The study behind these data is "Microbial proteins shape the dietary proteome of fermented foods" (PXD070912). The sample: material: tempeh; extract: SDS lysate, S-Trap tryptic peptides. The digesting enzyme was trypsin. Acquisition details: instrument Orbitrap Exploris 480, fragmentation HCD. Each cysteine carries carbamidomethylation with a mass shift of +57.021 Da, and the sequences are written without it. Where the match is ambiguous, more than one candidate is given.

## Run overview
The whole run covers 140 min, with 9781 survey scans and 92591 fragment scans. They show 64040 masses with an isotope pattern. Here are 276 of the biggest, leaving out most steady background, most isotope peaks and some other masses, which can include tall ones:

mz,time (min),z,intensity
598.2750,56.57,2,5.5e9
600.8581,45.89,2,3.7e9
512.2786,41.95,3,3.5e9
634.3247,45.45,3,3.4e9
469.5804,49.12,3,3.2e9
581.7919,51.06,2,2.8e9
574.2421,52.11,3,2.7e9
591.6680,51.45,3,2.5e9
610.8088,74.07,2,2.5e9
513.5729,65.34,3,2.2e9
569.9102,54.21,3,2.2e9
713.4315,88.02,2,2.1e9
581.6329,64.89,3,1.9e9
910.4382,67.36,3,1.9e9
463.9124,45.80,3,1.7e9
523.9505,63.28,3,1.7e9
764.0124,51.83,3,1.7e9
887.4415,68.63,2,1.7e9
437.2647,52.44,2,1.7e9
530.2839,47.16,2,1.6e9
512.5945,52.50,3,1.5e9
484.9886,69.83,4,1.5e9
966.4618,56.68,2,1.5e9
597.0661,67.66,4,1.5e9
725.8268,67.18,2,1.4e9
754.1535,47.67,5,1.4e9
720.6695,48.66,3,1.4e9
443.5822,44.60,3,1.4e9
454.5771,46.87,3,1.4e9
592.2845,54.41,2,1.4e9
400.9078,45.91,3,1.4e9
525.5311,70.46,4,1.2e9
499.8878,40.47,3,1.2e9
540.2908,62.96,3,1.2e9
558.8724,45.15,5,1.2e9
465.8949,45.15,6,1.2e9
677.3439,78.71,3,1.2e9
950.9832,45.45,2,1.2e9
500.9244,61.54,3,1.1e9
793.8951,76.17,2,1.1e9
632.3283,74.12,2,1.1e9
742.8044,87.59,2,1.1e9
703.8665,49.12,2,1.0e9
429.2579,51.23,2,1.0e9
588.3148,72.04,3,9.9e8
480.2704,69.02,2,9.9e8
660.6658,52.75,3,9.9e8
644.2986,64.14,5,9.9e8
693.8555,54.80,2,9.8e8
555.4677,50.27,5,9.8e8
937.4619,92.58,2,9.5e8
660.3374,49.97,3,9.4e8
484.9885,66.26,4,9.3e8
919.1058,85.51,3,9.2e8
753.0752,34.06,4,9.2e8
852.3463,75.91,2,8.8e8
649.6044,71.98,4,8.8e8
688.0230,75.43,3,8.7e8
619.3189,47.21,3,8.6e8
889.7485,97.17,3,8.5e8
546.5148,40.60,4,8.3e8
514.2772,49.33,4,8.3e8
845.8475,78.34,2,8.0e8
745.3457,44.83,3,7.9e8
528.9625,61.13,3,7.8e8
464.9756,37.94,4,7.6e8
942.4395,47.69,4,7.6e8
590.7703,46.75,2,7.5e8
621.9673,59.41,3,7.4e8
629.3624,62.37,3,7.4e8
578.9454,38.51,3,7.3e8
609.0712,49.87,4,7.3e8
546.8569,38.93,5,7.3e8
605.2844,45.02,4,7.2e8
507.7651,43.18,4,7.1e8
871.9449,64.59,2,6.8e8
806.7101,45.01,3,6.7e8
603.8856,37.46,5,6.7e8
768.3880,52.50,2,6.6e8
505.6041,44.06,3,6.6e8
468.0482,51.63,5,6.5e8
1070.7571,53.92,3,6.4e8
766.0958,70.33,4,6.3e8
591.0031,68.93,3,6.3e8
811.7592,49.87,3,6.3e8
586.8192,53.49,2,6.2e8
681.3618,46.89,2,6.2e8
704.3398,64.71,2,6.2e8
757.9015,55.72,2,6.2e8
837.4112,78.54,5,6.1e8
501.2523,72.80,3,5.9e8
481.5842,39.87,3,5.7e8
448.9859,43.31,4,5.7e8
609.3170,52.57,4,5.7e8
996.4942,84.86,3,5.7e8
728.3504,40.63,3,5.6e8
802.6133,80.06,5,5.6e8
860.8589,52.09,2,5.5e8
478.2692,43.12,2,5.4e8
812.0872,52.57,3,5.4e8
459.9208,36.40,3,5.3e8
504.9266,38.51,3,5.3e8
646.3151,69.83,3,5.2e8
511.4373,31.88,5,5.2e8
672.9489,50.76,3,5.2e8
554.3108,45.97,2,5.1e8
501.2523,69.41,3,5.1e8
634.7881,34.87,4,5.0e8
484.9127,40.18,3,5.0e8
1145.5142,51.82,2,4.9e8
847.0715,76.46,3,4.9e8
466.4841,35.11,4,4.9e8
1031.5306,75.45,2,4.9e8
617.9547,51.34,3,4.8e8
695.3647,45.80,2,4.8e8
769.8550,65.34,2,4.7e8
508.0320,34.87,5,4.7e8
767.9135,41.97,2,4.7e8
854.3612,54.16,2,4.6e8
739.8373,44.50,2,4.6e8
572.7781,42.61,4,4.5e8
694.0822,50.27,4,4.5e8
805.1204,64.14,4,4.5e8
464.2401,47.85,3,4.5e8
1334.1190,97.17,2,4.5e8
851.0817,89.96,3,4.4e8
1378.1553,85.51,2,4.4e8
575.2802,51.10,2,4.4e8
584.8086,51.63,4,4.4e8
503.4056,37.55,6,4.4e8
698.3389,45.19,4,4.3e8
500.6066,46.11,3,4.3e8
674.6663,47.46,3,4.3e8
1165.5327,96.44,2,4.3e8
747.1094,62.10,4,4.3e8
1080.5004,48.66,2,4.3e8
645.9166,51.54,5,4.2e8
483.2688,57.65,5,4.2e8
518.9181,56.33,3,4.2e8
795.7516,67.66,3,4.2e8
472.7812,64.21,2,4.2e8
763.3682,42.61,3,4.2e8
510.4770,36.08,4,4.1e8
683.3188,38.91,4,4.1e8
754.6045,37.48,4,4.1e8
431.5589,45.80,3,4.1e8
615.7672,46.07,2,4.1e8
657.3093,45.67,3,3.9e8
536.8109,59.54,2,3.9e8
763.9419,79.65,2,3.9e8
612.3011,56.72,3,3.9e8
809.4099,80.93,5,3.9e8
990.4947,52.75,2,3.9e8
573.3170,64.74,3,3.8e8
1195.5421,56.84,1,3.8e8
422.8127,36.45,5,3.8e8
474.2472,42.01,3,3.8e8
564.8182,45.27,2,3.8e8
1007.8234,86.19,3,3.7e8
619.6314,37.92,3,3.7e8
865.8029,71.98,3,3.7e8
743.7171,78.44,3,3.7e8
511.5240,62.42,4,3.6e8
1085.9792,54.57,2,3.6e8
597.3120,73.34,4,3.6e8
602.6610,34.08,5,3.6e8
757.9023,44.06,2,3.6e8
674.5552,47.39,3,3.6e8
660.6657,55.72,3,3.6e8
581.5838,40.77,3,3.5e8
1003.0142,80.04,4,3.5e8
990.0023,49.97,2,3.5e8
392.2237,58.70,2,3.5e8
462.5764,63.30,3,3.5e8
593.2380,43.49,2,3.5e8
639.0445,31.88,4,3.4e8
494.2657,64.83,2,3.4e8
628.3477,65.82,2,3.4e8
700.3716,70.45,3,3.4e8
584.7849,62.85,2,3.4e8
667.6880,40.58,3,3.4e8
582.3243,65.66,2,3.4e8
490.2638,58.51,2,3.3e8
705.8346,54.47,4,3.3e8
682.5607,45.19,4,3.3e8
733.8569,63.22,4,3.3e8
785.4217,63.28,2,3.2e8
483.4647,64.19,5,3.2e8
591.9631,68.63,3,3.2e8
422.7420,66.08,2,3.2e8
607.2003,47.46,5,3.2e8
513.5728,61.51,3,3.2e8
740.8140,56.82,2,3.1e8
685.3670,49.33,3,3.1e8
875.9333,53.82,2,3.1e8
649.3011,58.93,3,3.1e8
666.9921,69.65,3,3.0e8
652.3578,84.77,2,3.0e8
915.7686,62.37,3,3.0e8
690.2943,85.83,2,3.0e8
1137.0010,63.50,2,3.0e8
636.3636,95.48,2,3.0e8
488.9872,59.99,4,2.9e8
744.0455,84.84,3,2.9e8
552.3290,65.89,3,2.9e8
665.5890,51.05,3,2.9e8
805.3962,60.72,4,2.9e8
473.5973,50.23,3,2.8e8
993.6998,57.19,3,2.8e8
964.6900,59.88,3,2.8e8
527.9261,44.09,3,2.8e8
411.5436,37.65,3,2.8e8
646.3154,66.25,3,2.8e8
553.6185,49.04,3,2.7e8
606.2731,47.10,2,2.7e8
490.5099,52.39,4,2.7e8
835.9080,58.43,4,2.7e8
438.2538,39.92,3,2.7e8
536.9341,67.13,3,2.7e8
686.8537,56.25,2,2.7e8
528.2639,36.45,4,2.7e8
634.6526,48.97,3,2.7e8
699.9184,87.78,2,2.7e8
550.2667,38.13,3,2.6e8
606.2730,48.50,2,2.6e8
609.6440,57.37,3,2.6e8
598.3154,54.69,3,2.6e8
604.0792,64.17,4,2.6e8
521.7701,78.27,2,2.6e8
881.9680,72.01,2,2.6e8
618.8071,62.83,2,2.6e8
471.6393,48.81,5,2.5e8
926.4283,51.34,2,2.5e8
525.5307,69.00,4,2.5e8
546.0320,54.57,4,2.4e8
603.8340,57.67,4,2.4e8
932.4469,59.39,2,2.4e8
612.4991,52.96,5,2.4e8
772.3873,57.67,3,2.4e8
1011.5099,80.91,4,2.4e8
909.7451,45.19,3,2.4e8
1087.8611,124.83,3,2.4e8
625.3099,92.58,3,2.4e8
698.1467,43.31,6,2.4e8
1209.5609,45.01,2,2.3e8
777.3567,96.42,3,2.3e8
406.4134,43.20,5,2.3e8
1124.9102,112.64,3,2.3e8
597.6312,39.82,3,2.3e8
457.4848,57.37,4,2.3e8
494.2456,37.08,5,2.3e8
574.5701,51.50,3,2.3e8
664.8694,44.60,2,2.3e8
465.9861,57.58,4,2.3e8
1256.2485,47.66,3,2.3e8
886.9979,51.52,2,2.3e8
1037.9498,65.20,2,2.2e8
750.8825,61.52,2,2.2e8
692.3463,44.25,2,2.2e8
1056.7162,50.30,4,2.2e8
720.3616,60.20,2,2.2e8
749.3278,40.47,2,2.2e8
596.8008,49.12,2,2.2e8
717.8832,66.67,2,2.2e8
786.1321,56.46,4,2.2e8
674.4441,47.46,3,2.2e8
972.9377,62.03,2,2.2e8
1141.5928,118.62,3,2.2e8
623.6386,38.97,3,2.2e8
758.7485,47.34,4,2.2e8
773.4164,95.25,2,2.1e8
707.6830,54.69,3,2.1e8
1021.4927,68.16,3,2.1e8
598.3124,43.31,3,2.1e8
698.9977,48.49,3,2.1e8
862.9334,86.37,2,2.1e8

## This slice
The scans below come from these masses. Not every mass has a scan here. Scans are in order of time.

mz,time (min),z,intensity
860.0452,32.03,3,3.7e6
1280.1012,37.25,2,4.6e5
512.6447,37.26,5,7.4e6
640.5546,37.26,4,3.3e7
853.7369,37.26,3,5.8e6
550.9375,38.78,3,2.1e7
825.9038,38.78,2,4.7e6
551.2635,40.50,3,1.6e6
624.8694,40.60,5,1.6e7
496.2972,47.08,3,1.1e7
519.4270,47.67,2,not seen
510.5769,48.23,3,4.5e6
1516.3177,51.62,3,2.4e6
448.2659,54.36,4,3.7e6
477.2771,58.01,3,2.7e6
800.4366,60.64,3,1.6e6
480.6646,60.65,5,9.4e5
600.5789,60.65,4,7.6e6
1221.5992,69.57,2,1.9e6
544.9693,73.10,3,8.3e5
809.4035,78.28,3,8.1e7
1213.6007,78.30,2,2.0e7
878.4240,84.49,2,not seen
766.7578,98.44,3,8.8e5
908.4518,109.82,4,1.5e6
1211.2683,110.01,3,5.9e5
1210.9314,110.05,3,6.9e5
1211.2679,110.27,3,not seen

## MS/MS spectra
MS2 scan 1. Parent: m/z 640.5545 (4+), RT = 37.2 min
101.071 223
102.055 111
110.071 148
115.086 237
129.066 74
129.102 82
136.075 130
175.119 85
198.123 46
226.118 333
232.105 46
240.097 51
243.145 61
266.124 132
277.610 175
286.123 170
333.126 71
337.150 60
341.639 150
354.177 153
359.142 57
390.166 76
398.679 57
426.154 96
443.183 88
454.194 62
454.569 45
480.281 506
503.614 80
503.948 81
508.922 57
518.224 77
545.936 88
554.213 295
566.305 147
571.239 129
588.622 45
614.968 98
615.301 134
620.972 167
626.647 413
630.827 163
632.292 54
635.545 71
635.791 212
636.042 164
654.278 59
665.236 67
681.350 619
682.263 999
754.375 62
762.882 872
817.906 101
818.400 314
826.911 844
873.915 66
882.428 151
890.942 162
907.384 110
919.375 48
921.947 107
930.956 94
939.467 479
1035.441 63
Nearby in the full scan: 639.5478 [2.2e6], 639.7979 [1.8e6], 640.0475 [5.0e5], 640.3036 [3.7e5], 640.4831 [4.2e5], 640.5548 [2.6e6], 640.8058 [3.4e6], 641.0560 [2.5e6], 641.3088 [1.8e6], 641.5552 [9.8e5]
Proposed peptide: HQCQQPQQYTEGDKRVCLQR
Match probability: 0.99
Peak identities: 762.882 is y12 2+, 826.911 is y13 2+, 681.350 is y11 2+, 480.281 is y7 2+, 939.467 is y15 2+, 626.647 is y15 3+, 226.118 is int. QP, 818.400 is y13-NH3 2+, 554.213 is b4, 101.071 is immonium Q, 277.610 is b4 2+, 630.827 is y10 2+, 890.942 is y14 2+, 354.177 is int. QQP, 882.428 is y14-NH3 2+, 341.639 is b5 2+, 110.071 is immonium H, 566.305 is y9 2+, 266.124 is b2, 136.075 is immonium Y, 102.055 is immonium E, 907.384 is b7, 817.906 is y13-H2O 2+, 426.154 is b3, 930.956 is y15-NH3 2+, 175.119 is y1, 518.224 is b8 2+, 390.166 is b6 2+, 333.126 is b5-NH3 2+, 1035.441 is b8, 454.194 is b7 2+, 754.375 is y12-NH3 2+, 508.922 is y12 3+, 198.123 is int. QP-CO, 454.569 is y11 3+

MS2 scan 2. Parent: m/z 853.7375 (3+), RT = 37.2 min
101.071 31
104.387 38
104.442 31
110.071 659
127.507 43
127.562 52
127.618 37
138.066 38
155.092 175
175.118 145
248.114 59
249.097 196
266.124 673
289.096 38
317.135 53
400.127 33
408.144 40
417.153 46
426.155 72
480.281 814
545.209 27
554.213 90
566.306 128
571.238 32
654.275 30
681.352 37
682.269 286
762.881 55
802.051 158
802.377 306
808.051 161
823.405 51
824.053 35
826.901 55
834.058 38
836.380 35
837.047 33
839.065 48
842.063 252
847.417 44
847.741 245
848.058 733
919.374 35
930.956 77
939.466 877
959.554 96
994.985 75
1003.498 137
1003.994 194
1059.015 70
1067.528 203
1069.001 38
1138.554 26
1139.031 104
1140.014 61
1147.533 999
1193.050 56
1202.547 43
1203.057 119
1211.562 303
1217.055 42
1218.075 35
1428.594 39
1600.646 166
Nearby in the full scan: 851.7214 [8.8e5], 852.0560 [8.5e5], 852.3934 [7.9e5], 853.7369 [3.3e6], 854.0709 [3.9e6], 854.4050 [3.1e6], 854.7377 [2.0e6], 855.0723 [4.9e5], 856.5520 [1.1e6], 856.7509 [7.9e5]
Same neutral mass as scan 1, at another charge and at about the same time. Shared peaks include scan 1's b3, b4, y1, y7 2+, y9 2+, y11 2+, y12 2+ and y15 2+.
Proposed peptide: HQCQQPQQYTEGDKRVCLQR
Match probability: 0.99
Peak identities: 1147.533 is y18 2+, 939.466 is y15 2+, 480.281 is y7 2+, 848.058 is prec-NH3 3+, 266.124 is b2, 110.071 is immonium H, 1211.562 is y19 2+, 682.269 is b5, 1067.528 is y17 2+, 249.097 is b2-NH3, 1003.994 is y16 2+ isotope, 1600.646 is b13, 808.051 is y19 3+, 175.118 is y1, 1003.498 is y16 2+, 566.306 is y9 2+, 1203.057 is y19-NH3 2+, 1139.031 is y18-NH3 2+, 959.554 is y7, 554.213 is b4, 930.956 is y15-NH3 2+, 994.985 is y16-NH3 2+, 426.155 is b3, 1059.015 is y17-NH3 2+, 248.114 is b2-H2O, 1193.050 is b19 2+, 762.881 is y12 2+, 417.153 is int. QCQ, 408.144 is b3-H2O, 1428.594 is b11, 289.096 is int. QC, 681.352 is y11 2+, 101.071 is immonium Q, 654.275 is a5, 545.209 is int. QCQQ

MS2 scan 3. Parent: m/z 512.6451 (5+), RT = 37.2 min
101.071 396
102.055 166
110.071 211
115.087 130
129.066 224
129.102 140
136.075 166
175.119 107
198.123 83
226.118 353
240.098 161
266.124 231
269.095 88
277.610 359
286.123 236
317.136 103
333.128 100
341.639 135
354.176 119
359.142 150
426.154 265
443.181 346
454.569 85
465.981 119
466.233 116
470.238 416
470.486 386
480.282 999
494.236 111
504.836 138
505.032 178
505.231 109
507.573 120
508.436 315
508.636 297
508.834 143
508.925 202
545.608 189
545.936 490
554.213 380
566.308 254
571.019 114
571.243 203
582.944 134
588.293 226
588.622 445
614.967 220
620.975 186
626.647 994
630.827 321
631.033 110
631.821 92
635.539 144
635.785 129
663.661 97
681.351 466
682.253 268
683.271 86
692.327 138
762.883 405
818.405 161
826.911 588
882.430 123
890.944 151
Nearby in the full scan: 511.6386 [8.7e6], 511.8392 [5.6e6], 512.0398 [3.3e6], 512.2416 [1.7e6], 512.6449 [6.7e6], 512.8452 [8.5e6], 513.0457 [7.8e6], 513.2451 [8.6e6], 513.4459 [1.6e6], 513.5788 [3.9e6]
Same neutral mass as scan 1, at another charge and at about the same time. Recurring here: that scan's y10 2+, y11 2+, y11 3+, y12 2+, y12 3+, y13 2+, y14 2+ and y15 3+.
Proposed peptide: HQCQQPQQYTEGDKRVCLQR
Match probability: 0.99
Peak identities: 480.282 is y7 2+, 626.647 is y15 3+, 826.911 is y13 2+, 681.351 is y11 2+, 762.883 is y12 2+, 101.071 is immonium Q, 554.213 is b4, 277.610 is b4 2+, 226.118 is int. QP, 630.827 is y10 2+, 426.154 is b3, 566.308 is y9 2+, 266.124 is b2, 110.071 is immonium H, 508.925 is y12 3+, 136.075 is immonium Y, 102.055 is immonium E, 818.405 is y13-NH3 2+, 890.944 is y14 2+, 341.639 is b5 2+, 882.430 is y14-NH3 2+, 354.176 is int. QQP, 175.119 is y1, 333.128 is b5-NH3 2+, 269.095 is b4-NH3 2+, 454.569 is y11 3+, 198.123 is int. QP-CO

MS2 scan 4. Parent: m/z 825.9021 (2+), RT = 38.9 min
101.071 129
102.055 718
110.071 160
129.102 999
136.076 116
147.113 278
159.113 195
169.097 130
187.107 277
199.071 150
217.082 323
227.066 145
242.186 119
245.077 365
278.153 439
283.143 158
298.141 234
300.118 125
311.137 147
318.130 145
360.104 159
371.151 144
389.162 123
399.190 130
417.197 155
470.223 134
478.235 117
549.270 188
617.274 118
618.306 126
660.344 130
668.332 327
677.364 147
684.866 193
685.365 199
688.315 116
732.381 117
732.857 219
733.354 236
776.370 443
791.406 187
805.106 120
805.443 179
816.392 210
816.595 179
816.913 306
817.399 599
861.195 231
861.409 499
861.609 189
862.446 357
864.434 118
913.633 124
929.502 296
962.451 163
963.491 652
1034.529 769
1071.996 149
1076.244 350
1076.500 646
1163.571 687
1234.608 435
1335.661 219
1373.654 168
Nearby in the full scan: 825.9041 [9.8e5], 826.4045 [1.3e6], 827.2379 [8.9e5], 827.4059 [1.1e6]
Proposed peptide: VSETAEATANKAAEMK
Match probability: 0.99
Peak identities: 129.102 is y1-H2O, 1034.529 is y10, 102.055 is immonium E, 1163.571 is y11, 963.491 is y9, 776.370 is y15 2+, 278.153 is y2, 1234.608 is y12, 862.446 is y8, 668.332 is y13 2+, 217.082 is int. SE, 147.113 is y1, 187.107 is b2, 733.354 is y14 2+ isotope, 298.141 is b3-H2O, 1335.661 is y13, 732.857 is y14 2+, 159.113 is a2, 549.270 is y5, 791.406 is y7, 1373.654 is b14, 417.197 is b4, 199.071 is int. SE-H2O, 677.364 is y6, 318.130 is int. SET, 470.223 is b5-H2O, 660.344 is y6-NH3, 399.190 is b4-H2O, 169.097 is b2-H2O, 300.118 is int. SET-H2O, 617.274 is b6, 478.235 is y4, 688.315 is b7

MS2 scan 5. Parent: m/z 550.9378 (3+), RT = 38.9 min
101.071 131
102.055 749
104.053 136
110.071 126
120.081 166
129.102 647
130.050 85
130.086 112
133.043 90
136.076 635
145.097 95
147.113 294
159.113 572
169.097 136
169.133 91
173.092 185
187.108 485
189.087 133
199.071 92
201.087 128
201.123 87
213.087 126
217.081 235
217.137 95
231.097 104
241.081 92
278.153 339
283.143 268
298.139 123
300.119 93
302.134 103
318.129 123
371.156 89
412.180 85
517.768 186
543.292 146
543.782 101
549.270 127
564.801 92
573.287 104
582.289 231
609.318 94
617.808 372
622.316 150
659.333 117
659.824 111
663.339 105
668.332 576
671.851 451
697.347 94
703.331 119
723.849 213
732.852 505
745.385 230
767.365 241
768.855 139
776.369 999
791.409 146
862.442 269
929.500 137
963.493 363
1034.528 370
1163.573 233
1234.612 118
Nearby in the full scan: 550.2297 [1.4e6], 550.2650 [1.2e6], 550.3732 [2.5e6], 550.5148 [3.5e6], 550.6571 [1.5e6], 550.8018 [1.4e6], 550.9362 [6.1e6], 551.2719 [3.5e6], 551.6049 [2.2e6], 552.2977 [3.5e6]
The same neutral mass as scan 4, at another charge and at about the same time. Shared peaks include that scan's y8, y9, y10, y11, y12, y13 2+, y14 2+ and y15 2+.
Proposed peptide: VSETAEATANKAAEMK
Match probability: 0.99
Peak identities: 776.369 is y15 2+, 102.055 is immonium E, 129.102 is y1-H2O, 668.332 is y13 2+, 159.113 is a2, 732.852 is y14 2+, 187.108 is b2, 617.808 is y12 2+, 1034.528 is y10, 963.493 is y9, 278.153 is y2, 147.113 is y1, 862.442 is y8, 767.365 is y15-H2O 2+, 217.081 is int. SE, 1163.573 is y11, 582.289 is y11 2+, 723.849 is y14-H2O 2+, 517.768 is y10 2+, 173.092 is int. TA, 791.409 is y7, 104.053 is immonium M, 169.097 is b2-H2O, 189.087 is int. SE-CO, 201.087 is int. AE, 549.270 is y5, 213.087 is int. ET-H2O, 318.129 is int. SET, 298.139 is b3-H2O, 1234.612 is y12, 659.333 is y13-H2O 2+, 130.086 is y1-NH3, 659.824 is y13-NH3 2+, 573.287 is y11-H2O 2+, 231.097 is int. ET, 302.134 is int. ETA, 145.097 is int. TA-CO, 300.119 is int. SET-H2O, 199.071 is int. SE-H2O

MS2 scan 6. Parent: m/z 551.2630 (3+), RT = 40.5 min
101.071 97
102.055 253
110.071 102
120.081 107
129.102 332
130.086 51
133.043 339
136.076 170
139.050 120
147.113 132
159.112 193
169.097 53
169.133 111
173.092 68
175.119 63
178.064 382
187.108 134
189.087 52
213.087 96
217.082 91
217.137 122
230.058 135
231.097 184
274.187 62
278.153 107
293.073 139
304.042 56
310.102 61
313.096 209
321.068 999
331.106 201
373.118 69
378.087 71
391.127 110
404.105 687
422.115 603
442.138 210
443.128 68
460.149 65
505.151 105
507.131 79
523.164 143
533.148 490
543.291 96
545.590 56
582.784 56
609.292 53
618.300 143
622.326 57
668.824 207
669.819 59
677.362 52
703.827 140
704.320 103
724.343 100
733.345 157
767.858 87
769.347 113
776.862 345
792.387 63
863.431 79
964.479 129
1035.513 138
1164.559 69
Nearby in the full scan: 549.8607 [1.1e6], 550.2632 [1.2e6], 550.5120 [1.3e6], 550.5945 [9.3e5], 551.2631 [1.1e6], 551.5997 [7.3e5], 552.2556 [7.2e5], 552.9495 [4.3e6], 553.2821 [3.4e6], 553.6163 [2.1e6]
Compared with scan 5, this peptide measures about 0.98 Da heavier. The peaks in common include scan 5's b2, y1 and y2. Moved by the same mass: that scan's y7 to 792.387, y8 to 863.431, y9 to 964.479, y10 to 1035.513, y11 to 1164.559.
Proposed peptide: VSETAEATAN[Deamidated]KAAEMK
Match probability: 0.98
Peak identities: 776.862 is y15 2+, 129.102 is y1-H2O, 102.055 is immonium E, 668.824 is y13 2+, 159.112 is a2, 733.345 is y14 2+, 618.300 is y12 2+, 1035.513 is y10, 187.108 is b2, 147.113 is y1, 964.479 is y9, 278.153 is y2, 724.343 is y14-H2O 2+, 767.858 is y15-H2O 2+, 863.431 is y8, 1164.559 is y11, 792.387 is y7, 545.590 is prec-NH3 3+, 582.784 is y11 2+, 169.097 is b2-H2O, 609.292 is y12-H2O 2+, 677.362 is y6, 130.086 is y1-NH3

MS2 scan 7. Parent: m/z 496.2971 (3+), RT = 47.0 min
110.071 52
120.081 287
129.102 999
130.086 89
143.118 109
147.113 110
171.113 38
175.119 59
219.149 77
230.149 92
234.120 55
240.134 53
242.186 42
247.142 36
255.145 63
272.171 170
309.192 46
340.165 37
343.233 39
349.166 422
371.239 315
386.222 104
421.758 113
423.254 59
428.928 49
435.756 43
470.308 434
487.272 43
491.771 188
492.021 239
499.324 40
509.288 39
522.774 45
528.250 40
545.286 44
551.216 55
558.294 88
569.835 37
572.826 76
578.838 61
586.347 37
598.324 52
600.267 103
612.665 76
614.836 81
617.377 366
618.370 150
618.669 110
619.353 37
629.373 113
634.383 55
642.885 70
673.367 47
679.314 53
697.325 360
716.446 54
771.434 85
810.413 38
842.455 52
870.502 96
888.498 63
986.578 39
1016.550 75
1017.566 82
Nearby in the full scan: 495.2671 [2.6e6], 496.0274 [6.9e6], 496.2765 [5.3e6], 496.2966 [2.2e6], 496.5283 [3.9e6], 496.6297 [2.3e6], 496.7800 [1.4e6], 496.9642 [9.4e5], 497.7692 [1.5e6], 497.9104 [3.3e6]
Proposed peptide: TKIKQGDVFVVPR
Match probability: 0.99
Peak identities: 470.308 is y4, 617.377 is y5, 371.239 is y3, 120.081 is immonium F, 272.171 is y2, 629.373 is y11 2+, 386.222 is b7 2+, 870.502 is b8, 230.149 is b2, 771.434 is b7, 1017.566 is b9, 572.826 is y10 2+, 1016.550 is y9, 255.145 is y2-NH3, 888.498 is y8, 175.119 is y1, 716.446 is y6, 309.192 is y5 2+, 435.756 is b8 2+, 509.288 is b9 2+, 343.233 is b3

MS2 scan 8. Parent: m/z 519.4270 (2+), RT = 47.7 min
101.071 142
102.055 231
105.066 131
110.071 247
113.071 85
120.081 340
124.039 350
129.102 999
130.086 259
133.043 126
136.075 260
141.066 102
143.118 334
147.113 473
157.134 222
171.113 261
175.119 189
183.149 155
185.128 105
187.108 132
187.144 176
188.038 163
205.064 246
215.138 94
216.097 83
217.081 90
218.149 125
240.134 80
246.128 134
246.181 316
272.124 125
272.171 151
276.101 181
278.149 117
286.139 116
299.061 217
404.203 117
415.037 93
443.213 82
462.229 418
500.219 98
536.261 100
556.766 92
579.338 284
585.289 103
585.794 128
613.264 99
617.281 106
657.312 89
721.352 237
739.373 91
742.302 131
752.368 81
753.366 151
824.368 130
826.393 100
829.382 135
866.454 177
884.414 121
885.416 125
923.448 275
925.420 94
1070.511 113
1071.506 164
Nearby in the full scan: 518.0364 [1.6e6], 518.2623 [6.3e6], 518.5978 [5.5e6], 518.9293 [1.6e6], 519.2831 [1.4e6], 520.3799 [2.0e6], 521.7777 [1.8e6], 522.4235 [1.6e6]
Proposed peptide: no peptide assigned

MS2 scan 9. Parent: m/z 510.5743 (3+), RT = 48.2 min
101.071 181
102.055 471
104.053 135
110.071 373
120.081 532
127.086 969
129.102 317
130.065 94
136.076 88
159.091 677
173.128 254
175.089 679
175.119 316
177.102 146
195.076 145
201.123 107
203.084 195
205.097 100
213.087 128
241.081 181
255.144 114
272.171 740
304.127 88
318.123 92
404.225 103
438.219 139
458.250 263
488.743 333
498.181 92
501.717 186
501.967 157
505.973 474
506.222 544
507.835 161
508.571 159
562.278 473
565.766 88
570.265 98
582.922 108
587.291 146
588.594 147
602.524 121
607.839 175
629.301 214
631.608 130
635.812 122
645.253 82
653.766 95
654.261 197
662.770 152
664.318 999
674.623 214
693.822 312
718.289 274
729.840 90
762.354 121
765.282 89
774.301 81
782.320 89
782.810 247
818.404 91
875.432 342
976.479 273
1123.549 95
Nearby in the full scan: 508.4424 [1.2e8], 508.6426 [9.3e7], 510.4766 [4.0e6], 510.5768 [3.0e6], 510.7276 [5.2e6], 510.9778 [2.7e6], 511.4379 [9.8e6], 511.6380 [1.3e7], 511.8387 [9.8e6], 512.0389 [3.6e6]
Proposed peptide: AMGFFTGGNKDQTR
Match probability: 0.99
Peak identities: 664.318 is y12 2+, 175.089 is a2, 120.081 is immonium F, 562.278 is y10 2+, 875.432 is y8, 488.743 is y9 2+, 175.119 is y1, 976.479 is y9, 203.084 is b2, 101.071 is immonium Q, 438.219 is y8 2+, 104.053 is immonium M, 635.812 is y11 2+, 404.225 is y3, 1123.549 is y10, 818.404 is y7, 729.840 is y13 2+

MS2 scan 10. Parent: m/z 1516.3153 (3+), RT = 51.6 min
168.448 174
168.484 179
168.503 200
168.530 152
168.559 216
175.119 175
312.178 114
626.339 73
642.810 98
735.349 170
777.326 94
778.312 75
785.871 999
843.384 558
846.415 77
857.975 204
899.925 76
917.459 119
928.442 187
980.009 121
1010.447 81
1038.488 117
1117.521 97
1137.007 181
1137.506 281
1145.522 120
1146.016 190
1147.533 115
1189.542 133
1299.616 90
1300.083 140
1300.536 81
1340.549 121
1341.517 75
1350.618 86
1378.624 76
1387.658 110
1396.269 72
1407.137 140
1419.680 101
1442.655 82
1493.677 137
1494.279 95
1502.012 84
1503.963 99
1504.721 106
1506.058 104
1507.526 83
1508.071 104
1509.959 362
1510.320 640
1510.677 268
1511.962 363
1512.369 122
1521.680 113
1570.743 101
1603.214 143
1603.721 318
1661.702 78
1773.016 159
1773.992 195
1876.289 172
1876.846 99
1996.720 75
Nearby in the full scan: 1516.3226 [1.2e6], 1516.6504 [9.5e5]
Proposed peptide: unknown

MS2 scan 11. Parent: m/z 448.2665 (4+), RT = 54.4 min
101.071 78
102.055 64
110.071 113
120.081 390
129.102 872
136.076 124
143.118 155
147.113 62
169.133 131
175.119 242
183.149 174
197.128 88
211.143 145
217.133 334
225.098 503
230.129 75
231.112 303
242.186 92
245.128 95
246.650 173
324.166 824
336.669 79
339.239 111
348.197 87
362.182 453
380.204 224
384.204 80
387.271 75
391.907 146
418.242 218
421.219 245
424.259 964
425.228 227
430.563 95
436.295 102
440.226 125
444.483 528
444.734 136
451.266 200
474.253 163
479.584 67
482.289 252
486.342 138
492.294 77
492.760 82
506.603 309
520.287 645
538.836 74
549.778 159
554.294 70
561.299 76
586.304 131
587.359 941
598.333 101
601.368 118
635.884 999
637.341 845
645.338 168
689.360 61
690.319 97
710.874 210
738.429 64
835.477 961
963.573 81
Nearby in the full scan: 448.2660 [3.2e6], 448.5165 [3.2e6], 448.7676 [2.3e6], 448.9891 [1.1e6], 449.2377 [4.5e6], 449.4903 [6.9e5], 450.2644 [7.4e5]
Proposed peptide: SHVPVPPLKPHDVLVR
Match probability: 0.99
Peak identities: 635.884 is y11 2+, 424.259 is y11 3+, 835.477 is y7, 587.359 is y10 2+, 324.166 is b3, 520.287 is b5, 225.098 is b2, 482.289 is y8 2+, 421.219 is b4, 175.119 is y1, 418.242 is y7 2+, 183.149 is int. PL-CO, 391.907 is y10 3+, 211.143 is int. PL, 486.342 is y4, 169.133 is int. VP-CO, 601.368 is y5, 110.071 is immonium H, 339.239 is int. PLK, 242.186 is int. LK, 197.128 is int. VP, 963.573 is y8, 492.294 is a5, 387.271 is y3, 538.836 is y9 2+, 738.429 is y6

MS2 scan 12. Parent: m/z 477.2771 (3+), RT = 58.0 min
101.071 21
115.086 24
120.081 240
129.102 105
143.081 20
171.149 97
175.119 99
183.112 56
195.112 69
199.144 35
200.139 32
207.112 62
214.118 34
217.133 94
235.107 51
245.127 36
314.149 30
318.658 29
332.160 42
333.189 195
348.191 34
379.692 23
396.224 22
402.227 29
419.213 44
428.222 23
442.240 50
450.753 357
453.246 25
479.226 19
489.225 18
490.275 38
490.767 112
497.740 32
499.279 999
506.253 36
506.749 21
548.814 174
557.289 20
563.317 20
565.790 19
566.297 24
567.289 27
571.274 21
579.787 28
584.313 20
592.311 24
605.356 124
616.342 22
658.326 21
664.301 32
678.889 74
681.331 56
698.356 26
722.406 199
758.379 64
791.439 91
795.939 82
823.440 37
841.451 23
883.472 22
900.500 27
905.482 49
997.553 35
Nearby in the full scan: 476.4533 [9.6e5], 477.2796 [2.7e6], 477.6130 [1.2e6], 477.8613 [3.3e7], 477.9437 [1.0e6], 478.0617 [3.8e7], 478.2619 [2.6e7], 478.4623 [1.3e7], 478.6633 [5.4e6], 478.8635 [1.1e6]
Proposed peptide: VVAAALNPIDYKR
Match probability: 0.90
Peak identities: 175.119 is y1, 171.149 is a2, 791.439 is y6, 905.482 is y7, 199.144 is b2, 453.246 is y7 2+, 396.224 is y6 2+, 616.342 is y11 2+
Further peaks fit a co-eluting peptide: QVKNNNPFSFLVPPKESQRR [z=5] - 584.313 is b5, 698.356 is b6, 900.500 is y7, 997.553 is y8

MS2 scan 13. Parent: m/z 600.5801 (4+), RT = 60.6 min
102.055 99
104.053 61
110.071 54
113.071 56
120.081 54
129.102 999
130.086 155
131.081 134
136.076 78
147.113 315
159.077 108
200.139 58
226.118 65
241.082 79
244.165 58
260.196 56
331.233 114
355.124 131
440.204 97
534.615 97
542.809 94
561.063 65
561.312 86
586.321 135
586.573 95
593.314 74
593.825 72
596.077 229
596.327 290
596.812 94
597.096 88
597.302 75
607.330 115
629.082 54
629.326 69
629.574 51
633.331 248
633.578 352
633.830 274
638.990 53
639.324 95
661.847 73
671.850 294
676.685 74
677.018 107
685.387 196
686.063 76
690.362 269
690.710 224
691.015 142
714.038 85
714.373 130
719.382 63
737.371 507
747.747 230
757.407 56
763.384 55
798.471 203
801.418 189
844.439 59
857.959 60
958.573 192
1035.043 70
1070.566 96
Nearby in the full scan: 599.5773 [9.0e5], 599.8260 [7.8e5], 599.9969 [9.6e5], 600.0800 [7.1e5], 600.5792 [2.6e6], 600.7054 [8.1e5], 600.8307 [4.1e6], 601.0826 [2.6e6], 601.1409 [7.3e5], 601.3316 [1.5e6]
Proposed peptide: GTGEKLVIKMEESRPGAVADALK
Match probability: 0.99
Peak identities: 129.102 is y1-H2O, 737.371 is y14 2+, 147.113 is y1, 671.850 is y13 2+, 596.327 is prec-NH3 4+, 690.362 is b20 3+, 747.747 is y21 3+, 596.077 is prec-H2O 4+, 798.471 is b8, 685.387 is b7, 801.418 is y15 2+, 130.086 is y1-NH3, 586.321 is b6, 131.081 is a2, 714.373 is b21 3+ isotope, 607.330 is y12 2+, 331.233 is y3, 159.077 is b2, 102.055 is immonium E, 534.615 is y15 3+, 1070.566 is b21 2+, 542.809 is y11 2+, 561.312 is y21 4+ isotope, 714.038 is b21 3+, 593.825 is b11 2+, 1035.043 is b20 2+, 226.118 is int. PGA, 561.063 is y21 4+, 104.053 is immonium M, 857.959 is y16 2+, 260.196 is y2

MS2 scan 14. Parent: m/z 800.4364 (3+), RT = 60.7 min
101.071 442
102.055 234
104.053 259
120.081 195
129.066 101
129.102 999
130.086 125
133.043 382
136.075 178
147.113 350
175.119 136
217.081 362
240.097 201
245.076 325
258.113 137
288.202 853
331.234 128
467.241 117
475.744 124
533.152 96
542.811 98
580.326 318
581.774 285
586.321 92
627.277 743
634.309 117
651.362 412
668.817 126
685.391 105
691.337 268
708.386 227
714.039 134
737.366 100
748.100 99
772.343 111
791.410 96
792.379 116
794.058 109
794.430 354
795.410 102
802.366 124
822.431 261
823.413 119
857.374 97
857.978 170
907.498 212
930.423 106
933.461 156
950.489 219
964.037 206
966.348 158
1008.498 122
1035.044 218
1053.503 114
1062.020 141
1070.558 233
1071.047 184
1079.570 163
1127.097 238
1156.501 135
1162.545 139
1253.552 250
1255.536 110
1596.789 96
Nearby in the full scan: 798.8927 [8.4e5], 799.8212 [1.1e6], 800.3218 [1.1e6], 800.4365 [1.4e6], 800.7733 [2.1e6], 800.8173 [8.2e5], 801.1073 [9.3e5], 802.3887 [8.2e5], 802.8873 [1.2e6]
Same neutral mass as scan 13, at another charge and at about the same time. Shared peaks include scan 13's b7, b20 2+, b21 2+, y1, y3, y11 2+, y14 2+ and y16 2+.
Proposed peptide: GTGEKLVIKMEESRPGAVADALK
Match probability: 0.90
Peak identities: 129.102 is y1-H2O, 794.430 is prec-H2O 3+, 147.113 is y1, 104.053 is immonium M, 1127.097 is b22 2+, 102.055 is immonium E, 1070.558 is b21 2+, 1035.044 is b20 2+, 907.498 is y17 2+, 964.037 is y18 2+, 857.978 is y16 2+, 331.234 is y3, 130.086 is y1-NH3, 685.391 is b7, 737.366 is y14 2+, 542.811 is y11 2+, 586.321 is b6

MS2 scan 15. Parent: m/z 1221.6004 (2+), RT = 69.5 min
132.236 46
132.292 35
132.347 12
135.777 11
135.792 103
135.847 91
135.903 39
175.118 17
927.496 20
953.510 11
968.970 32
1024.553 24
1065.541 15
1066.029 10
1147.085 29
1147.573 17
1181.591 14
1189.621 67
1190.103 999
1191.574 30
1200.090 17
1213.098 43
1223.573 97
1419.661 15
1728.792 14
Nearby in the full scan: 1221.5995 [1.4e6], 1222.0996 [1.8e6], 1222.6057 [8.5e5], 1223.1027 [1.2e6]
Proposed peptide: [Acetyl]-AAEM[Oxidation]ERESLITEAPNAPVTAQR
Match probability: 0.60
Peak identities: 1213.098 is prec-NH3 2+, 1024.553 is y10, 175.118 is y1, 953.510 is y9

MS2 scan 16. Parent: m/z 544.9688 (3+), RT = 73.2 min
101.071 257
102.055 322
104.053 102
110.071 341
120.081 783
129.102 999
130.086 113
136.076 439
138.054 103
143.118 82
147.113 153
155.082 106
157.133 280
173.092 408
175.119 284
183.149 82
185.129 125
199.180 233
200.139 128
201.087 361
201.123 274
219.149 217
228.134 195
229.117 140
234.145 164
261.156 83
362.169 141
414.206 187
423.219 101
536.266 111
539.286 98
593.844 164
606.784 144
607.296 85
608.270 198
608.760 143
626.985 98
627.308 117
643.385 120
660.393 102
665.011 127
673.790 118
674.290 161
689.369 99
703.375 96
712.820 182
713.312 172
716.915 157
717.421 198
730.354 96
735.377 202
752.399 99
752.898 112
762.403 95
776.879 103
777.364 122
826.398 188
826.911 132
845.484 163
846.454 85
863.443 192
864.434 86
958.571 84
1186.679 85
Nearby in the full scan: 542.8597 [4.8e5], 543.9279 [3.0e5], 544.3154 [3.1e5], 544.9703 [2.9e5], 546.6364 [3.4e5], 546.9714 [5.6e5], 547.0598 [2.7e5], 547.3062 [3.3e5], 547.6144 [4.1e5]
Proposed peptide: AEFVDIINAATVKKN
Match probability: 0.99
Peak identities: 120.081 is immonium F, 173.092 is a2, 201.087 is b2, 102.055 is immonium E, 717.421 is y13 2+ isotope, 593.844 is y11 2+, 845.484 is y8, 716.915 is y13 2+, 362.169 is int. FVD, 643.385 is y12 2+, 1186.679 is y11, 958.571 is y9, 261.156 is y2

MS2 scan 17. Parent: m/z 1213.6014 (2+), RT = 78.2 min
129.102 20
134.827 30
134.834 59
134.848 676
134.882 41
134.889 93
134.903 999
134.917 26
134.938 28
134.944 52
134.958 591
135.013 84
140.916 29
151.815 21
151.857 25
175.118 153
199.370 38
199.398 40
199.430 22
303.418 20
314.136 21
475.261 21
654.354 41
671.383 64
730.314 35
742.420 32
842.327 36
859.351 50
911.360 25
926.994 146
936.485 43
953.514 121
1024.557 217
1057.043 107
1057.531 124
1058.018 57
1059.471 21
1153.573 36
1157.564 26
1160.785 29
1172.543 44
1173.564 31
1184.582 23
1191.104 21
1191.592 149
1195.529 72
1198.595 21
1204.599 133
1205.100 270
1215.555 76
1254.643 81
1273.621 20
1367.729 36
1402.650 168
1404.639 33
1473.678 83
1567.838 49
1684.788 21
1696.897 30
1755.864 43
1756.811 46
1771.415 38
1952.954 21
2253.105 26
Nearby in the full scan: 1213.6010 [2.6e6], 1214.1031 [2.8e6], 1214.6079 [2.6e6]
Proposed peptide: [Acetyl]-AAEMERESLITEAPNAPVTAQR
Match probability: 0.99
Peak identities: 1205.100 is prec-NH3 2+, 1024.557 is y10, 1402.650 is b12, 175.118 is y1, 926.994 is y17 2+, 1204.599 is prec-H2O 2+, 953.514 is y9, 1057.043 is y19 2+, 1473.678 is b13, 1254.643 is y12, 671.383 is y6, 859.351 is b7, 1567.838 is y15, 1172.543 is b10, 936.485 is y9-NH3, 654.354 is y6-NH3, 1367.729 is y13, 842.327 is b7-NH3, 1153.573 is y11, 730.314 is b6, 742.420 is y7, 1696.897 is y16, 475.261 is y4, 1059.471 is b9, 314.136 is b3, 1684.788 is b15, 1273.621 is b11

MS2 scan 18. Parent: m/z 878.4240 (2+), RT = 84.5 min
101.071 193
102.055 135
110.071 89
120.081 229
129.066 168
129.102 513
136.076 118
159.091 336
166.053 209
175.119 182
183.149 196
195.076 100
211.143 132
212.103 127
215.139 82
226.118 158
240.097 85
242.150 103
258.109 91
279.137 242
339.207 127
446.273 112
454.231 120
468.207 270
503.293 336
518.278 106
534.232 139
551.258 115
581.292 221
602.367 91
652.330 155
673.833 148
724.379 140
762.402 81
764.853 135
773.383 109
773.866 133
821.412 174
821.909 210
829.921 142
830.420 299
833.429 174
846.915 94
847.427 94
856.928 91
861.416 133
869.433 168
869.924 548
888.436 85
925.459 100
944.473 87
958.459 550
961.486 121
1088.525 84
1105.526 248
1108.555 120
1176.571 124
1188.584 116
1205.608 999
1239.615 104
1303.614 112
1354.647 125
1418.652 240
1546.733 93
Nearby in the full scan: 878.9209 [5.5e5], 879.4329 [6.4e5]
Proposed peptide: unassigned

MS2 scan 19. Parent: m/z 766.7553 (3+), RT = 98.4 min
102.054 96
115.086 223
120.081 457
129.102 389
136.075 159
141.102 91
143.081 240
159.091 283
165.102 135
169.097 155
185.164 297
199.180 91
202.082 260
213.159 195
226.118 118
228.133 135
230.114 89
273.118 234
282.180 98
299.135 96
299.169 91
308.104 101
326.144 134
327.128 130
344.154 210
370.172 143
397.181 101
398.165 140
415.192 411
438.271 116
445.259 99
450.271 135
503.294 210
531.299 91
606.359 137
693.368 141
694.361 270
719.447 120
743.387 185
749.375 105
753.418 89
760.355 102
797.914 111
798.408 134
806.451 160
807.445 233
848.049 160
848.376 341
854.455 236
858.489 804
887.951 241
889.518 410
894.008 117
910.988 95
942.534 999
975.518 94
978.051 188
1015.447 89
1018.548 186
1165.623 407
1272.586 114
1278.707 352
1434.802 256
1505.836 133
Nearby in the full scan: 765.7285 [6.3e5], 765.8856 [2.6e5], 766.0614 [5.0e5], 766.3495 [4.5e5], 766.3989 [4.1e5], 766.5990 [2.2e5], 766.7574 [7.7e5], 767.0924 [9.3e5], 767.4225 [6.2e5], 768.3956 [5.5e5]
Proposed peptide: AASNAPAPLAGVIFEPFQELKK
Match probability: 0.99
Peak identities: 942.534 is y17 2+, 858.489 is y15 2+, 120.081 is immonium F, 415.192 is b5, 889.518 is y7, 1165.623 is y9, 129.102 is y1-H2O, 1278.707 is y10, 185.164 is int. VI-CO, 202.082 is int. SN, 1434.802 is y12, 143.081 is b2, 273.118 is int. ASN, 115.086 is a2, 344.154 is b4, 213.159 is int. VI, 978.051 is y18 2+, 1018.548 is y8, 169.097 is int. AP, 370.172 is int. SNAP, 398.165 is b5-NH3, 228.133 is int. AGV, 450.271 is int. PAPLA, 326.144 is b4-H2O, 1505.836 is y13, 327.128 is b4-NH3, 894.008 is y16 2+, 438.271 is int. PLAGV, 397.181 is b5-H2O, 445.259 is y7 2+, 282.180 is int. APL, 102.054 is immonium E, 141.102 is int. AP-CO, 230.114 is b3, 753.418 is y13 2+

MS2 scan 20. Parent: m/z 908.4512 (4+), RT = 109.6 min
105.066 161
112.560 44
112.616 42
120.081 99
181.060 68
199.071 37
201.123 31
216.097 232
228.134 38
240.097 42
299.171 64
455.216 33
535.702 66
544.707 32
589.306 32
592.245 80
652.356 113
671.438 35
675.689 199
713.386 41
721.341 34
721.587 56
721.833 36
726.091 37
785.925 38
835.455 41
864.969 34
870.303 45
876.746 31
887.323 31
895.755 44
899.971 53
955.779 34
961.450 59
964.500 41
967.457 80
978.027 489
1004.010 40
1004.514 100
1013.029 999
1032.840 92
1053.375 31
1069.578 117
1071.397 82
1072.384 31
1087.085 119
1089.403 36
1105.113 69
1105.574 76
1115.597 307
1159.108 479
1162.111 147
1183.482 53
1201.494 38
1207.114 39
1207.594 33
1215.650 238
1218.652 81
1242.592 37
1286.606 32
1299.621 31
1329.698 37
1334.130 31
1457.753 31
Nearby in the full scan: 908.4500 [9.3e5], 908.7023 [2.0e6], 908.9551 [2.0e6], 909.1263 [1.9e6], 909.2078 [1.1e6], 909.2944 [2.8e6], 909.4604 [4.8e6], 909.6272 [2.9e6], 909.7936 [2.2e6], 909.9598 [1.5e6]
Proposed peptide: QQEEENEGGSILSGFAPEFLEHAFVVDRQIVR
Match probability: 0.90
Peak identities: 978.027 is y16 2+, 1159.108 is y20 2+, 1115.597 is y19 2+, 1215.650 is y21 2+, 1087.085 is y18 2+, 652.356 is y16 3+, 120.081 is immonium F, 1071.397 is b10-NH3, 1183.482 is b11-H2O, 870.303 is b7-NH3, 240.097 is b2-NH3, 1201.494 is b11, 671.438 is y5, 864.969 is y14 2+, 887.323 is b7

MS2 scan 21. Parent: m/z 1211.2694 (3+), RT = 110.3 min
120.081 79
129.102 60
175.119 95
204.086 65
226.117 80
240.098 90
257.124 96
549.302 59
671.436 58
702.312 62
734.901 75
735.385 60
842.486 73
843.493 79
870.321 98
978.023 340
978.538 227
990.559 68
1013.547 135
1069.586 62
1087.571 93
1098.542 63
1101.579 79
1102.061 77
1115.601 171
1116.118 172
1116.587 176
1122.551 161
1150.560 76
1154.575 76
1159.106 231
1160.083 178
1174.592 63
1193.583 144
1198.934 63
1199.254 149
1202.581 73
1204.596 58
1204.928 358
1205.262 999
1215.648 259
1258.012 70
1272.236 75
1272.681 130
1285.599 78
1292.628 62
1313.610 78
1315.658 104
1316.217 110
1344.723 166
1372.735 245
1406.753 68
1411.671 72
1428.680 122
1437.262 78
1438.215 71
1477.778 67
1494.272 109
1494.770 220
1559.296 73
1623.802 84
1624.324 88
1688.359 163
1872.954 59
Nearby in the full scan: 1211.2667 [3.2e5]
Proposed peptide: QQEEENEGGSILSGFAPEFLEHAFVVDRQIVR with an M+1 precursor
Match probability: 0.60
Other contenders: QQEEEN[Deamidated]EGGSILSGFAPEFLEHAFVVDRQIVR (confidence 0.25)
Either deamidation, or the instrument picked a heavier isotope.
Peak identities (best match): 1205.262 is prec-NH3 3+, 1204.928 is prec-H2O 3+, 978.023 is y16 2+, 1215.648 is y21 2+, 1372.735 is y25 2+, 1159.106 is y20 2+, 1494.770 is y27 2+ isotope, 1115.601 is y19 2+, 1013.547 is y17 2+, 1494.272 is y27 2+, 870.321 is b7-NH3, 257.124 is b2, 175.119 is y1, 240.098 is b2-NH3, 120.081 is immonium F, 1437.262 is y26 2+, 734.901 is y12 2+, 671.436 is y5

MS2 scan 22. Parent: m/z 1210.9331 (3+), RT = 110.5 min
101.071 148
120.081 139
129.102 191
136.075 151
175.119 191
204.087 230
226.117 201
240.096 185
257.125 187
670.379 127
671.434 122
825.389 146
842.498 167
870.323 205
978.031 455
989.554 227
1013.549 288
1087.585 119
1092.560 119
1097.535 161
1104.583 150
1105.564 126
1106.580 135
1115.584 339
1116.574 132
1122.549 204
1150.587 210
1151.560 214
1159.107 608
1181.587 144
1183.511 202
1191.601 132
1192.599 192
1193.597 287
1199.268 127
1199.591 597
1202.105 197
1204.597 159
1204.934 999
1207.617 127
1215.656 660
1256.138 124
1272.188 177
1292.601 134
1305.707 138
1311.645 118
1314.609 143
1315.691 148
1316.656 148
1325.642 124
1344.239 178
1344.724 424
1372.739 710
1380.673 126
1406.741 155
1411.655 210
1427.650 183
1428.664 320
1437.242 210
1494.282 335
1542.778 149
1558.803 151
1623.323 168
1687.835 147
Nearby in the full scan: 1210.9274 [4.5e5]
Same neutral mass as scan 20, at another charge. The peaks in common include scan 20's y5, y16 2+, y19 2+, y20 2+ and y21 2+.
Proposed peptide: QQEEENEGGSILSGFAPEFLEHAFVVDRQIVR
Match probability: 0.99
Peak identities: 1204.934 is prec-H2O 3+, 1372.739 is y25 2+, 1215.656 is y21 2+, 1159.107 is y20 2+, 978.031 is y16 2+, 1115.584 is y19 2+, 1494.282 is y27 2+, 1013.549 is y17 2+, 1150.587 is y20-NH3 2+, 1437.242 is y26 2+, 870.323 is b7-NH3, 175.119 is y1, 257.125 is b2, 240.096 is b2-NH3, 1344.239 is y24 2+, 1272.188 is y22 2+, 1623.323 is y29 2+, 1558.803 is y28 2+, 101.071 is a1, 1315.691 is y23 2+, 1687.835 is y30 2+, 120.081 is immonium F, 1106.580 is y19-H2O 2+, 670.379 is y11 2+, 671.434 is y5

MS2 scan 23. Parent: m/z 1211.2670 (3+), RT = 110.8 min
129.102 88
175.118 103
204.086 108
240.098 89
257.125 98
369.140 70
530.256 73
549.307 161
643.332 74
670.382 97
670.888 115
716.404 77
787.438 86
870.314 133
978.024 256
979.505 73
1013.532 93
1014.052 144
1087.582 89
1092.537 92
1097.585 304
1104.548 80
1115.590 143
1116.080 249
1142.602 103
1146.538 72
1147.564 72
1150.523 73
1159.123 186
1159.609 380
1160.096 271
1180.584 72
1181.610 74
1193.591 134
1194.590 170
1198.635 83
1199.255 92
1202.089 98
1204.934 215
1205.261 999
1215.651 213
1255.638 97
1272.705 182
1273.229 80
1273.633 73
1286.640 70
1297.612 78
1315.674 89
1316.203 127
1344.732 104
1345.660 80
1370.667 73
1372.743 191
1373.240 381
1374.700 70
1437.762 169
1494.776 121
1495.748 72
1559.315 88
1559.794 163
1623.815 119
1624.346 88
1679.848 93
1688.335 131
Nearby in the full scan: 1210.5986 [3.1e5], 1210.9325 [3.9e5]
Relative to scan 22, the neutral mass is about 1.00 Da heavier. Recurring here: scan 22's b2 and y1. Moved by the same mass, divided by the ion's charge: that scan's y11 2+ to 670.888, y17 2+ to 1014.052, y19 2+ to 1116.080, y20 2+ to 1159.609, y22 2+ to 1272.705.
Proposed peptide: QQEEENEGGSILSGFAPEFLEHAFVVDRQ[Deamidated]IVR
Match probability: 0.75
Peak identities: 1205.261 is prec-H2O 3+, 1373.240 is y25 2+, 1159.609 is y20 2+, 1116.080 is y19 2+, 1272.705 is y22 2+, 1437.762 is y26 2+, 1014.052 is y17 2+, 870.314 is b7-NH3, 1688.335 is y30 2+, 1316.203 is y23 2+, 1494.776 is y27 2+, 1623.815 is y29 2+, 670.888 is y11 2+, 1344.732 is y24 2+, 175.118 is y1, 257.125 is b2, 1679.848 is y30-NH3 2+, 240.098 is b2-NH3, 1087.582 is y18 2+, 1559.315 is y28 2+, 787.438 is y6, 369.140 is b3-NH3

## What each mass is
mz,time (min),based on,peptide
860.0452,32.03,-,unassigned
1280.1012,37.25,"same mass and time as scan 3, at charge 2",HQCQQPQQYTEGDKRVCLQR
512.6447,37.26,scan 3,HQCQQPQQYTEGDKRVCLQR
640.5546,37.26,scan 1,HQCQQPQQYTEGDKRVCLQR
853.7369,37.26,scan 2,HQCQQPQQYTEGDKRVCLQR
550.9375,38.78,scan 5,VSETAEATANKAAEMK
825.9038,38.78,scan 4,VSETAEATANKAAEMK
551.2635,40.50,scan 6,VSETAEATAN[Deamidated]KAAEMK
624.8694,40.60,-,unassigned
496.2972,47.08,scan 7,TKIKQGDVFVVPR
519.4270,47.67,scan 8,unassigned
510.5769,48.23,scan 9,AMGFFTGGNKDQTR
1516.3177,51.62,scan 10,unassigned
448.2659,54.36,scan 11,SHVPVPPLKPHDVLVR
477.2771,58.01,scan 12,VVAAALNPIDYKR
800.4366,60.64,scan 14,GTGEKLVIKMEESRPGAVADALK
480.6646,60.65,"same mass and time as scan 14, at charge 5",GTGEKLVIKMEESRPGAVADALK
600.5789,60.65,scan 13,GTGEKLVIKMEESRPGAVADALK
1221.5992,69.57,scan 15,[Acetyl]-AAEM[Oxidation]ERESLITEAPNAPVTAQR (uncertain)
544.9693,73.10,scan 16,AEFVDIINAATVKKN
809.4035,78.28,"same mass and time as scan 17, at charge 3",[Acetyl]-AAEMERESLITEAPNAPVTAQR
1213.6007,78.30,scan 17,[Acetyl]-AAEMERESLITEAPNAPVTAQR
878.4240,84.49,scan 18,unassigned
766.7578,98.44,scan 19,AASNAPAPLAGVIFEPFQELKK
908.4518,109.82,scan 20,QQEEENEGGSILSGFAPEFLEHAFVVDRQIVR
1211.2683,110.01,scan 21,QQEEENEGGSILSGFAPEFLEHAFVVDRQIVR with an M+1 precursor (uncertain)
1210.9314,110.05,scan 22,QQEEENEGGSILSGFAPEFLEHAFVVDRQIVR
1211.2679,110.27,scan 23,QQEEENEGGSILSGFAPEFLEHAFVVDRQ[Deamidated]IVR (uncertain)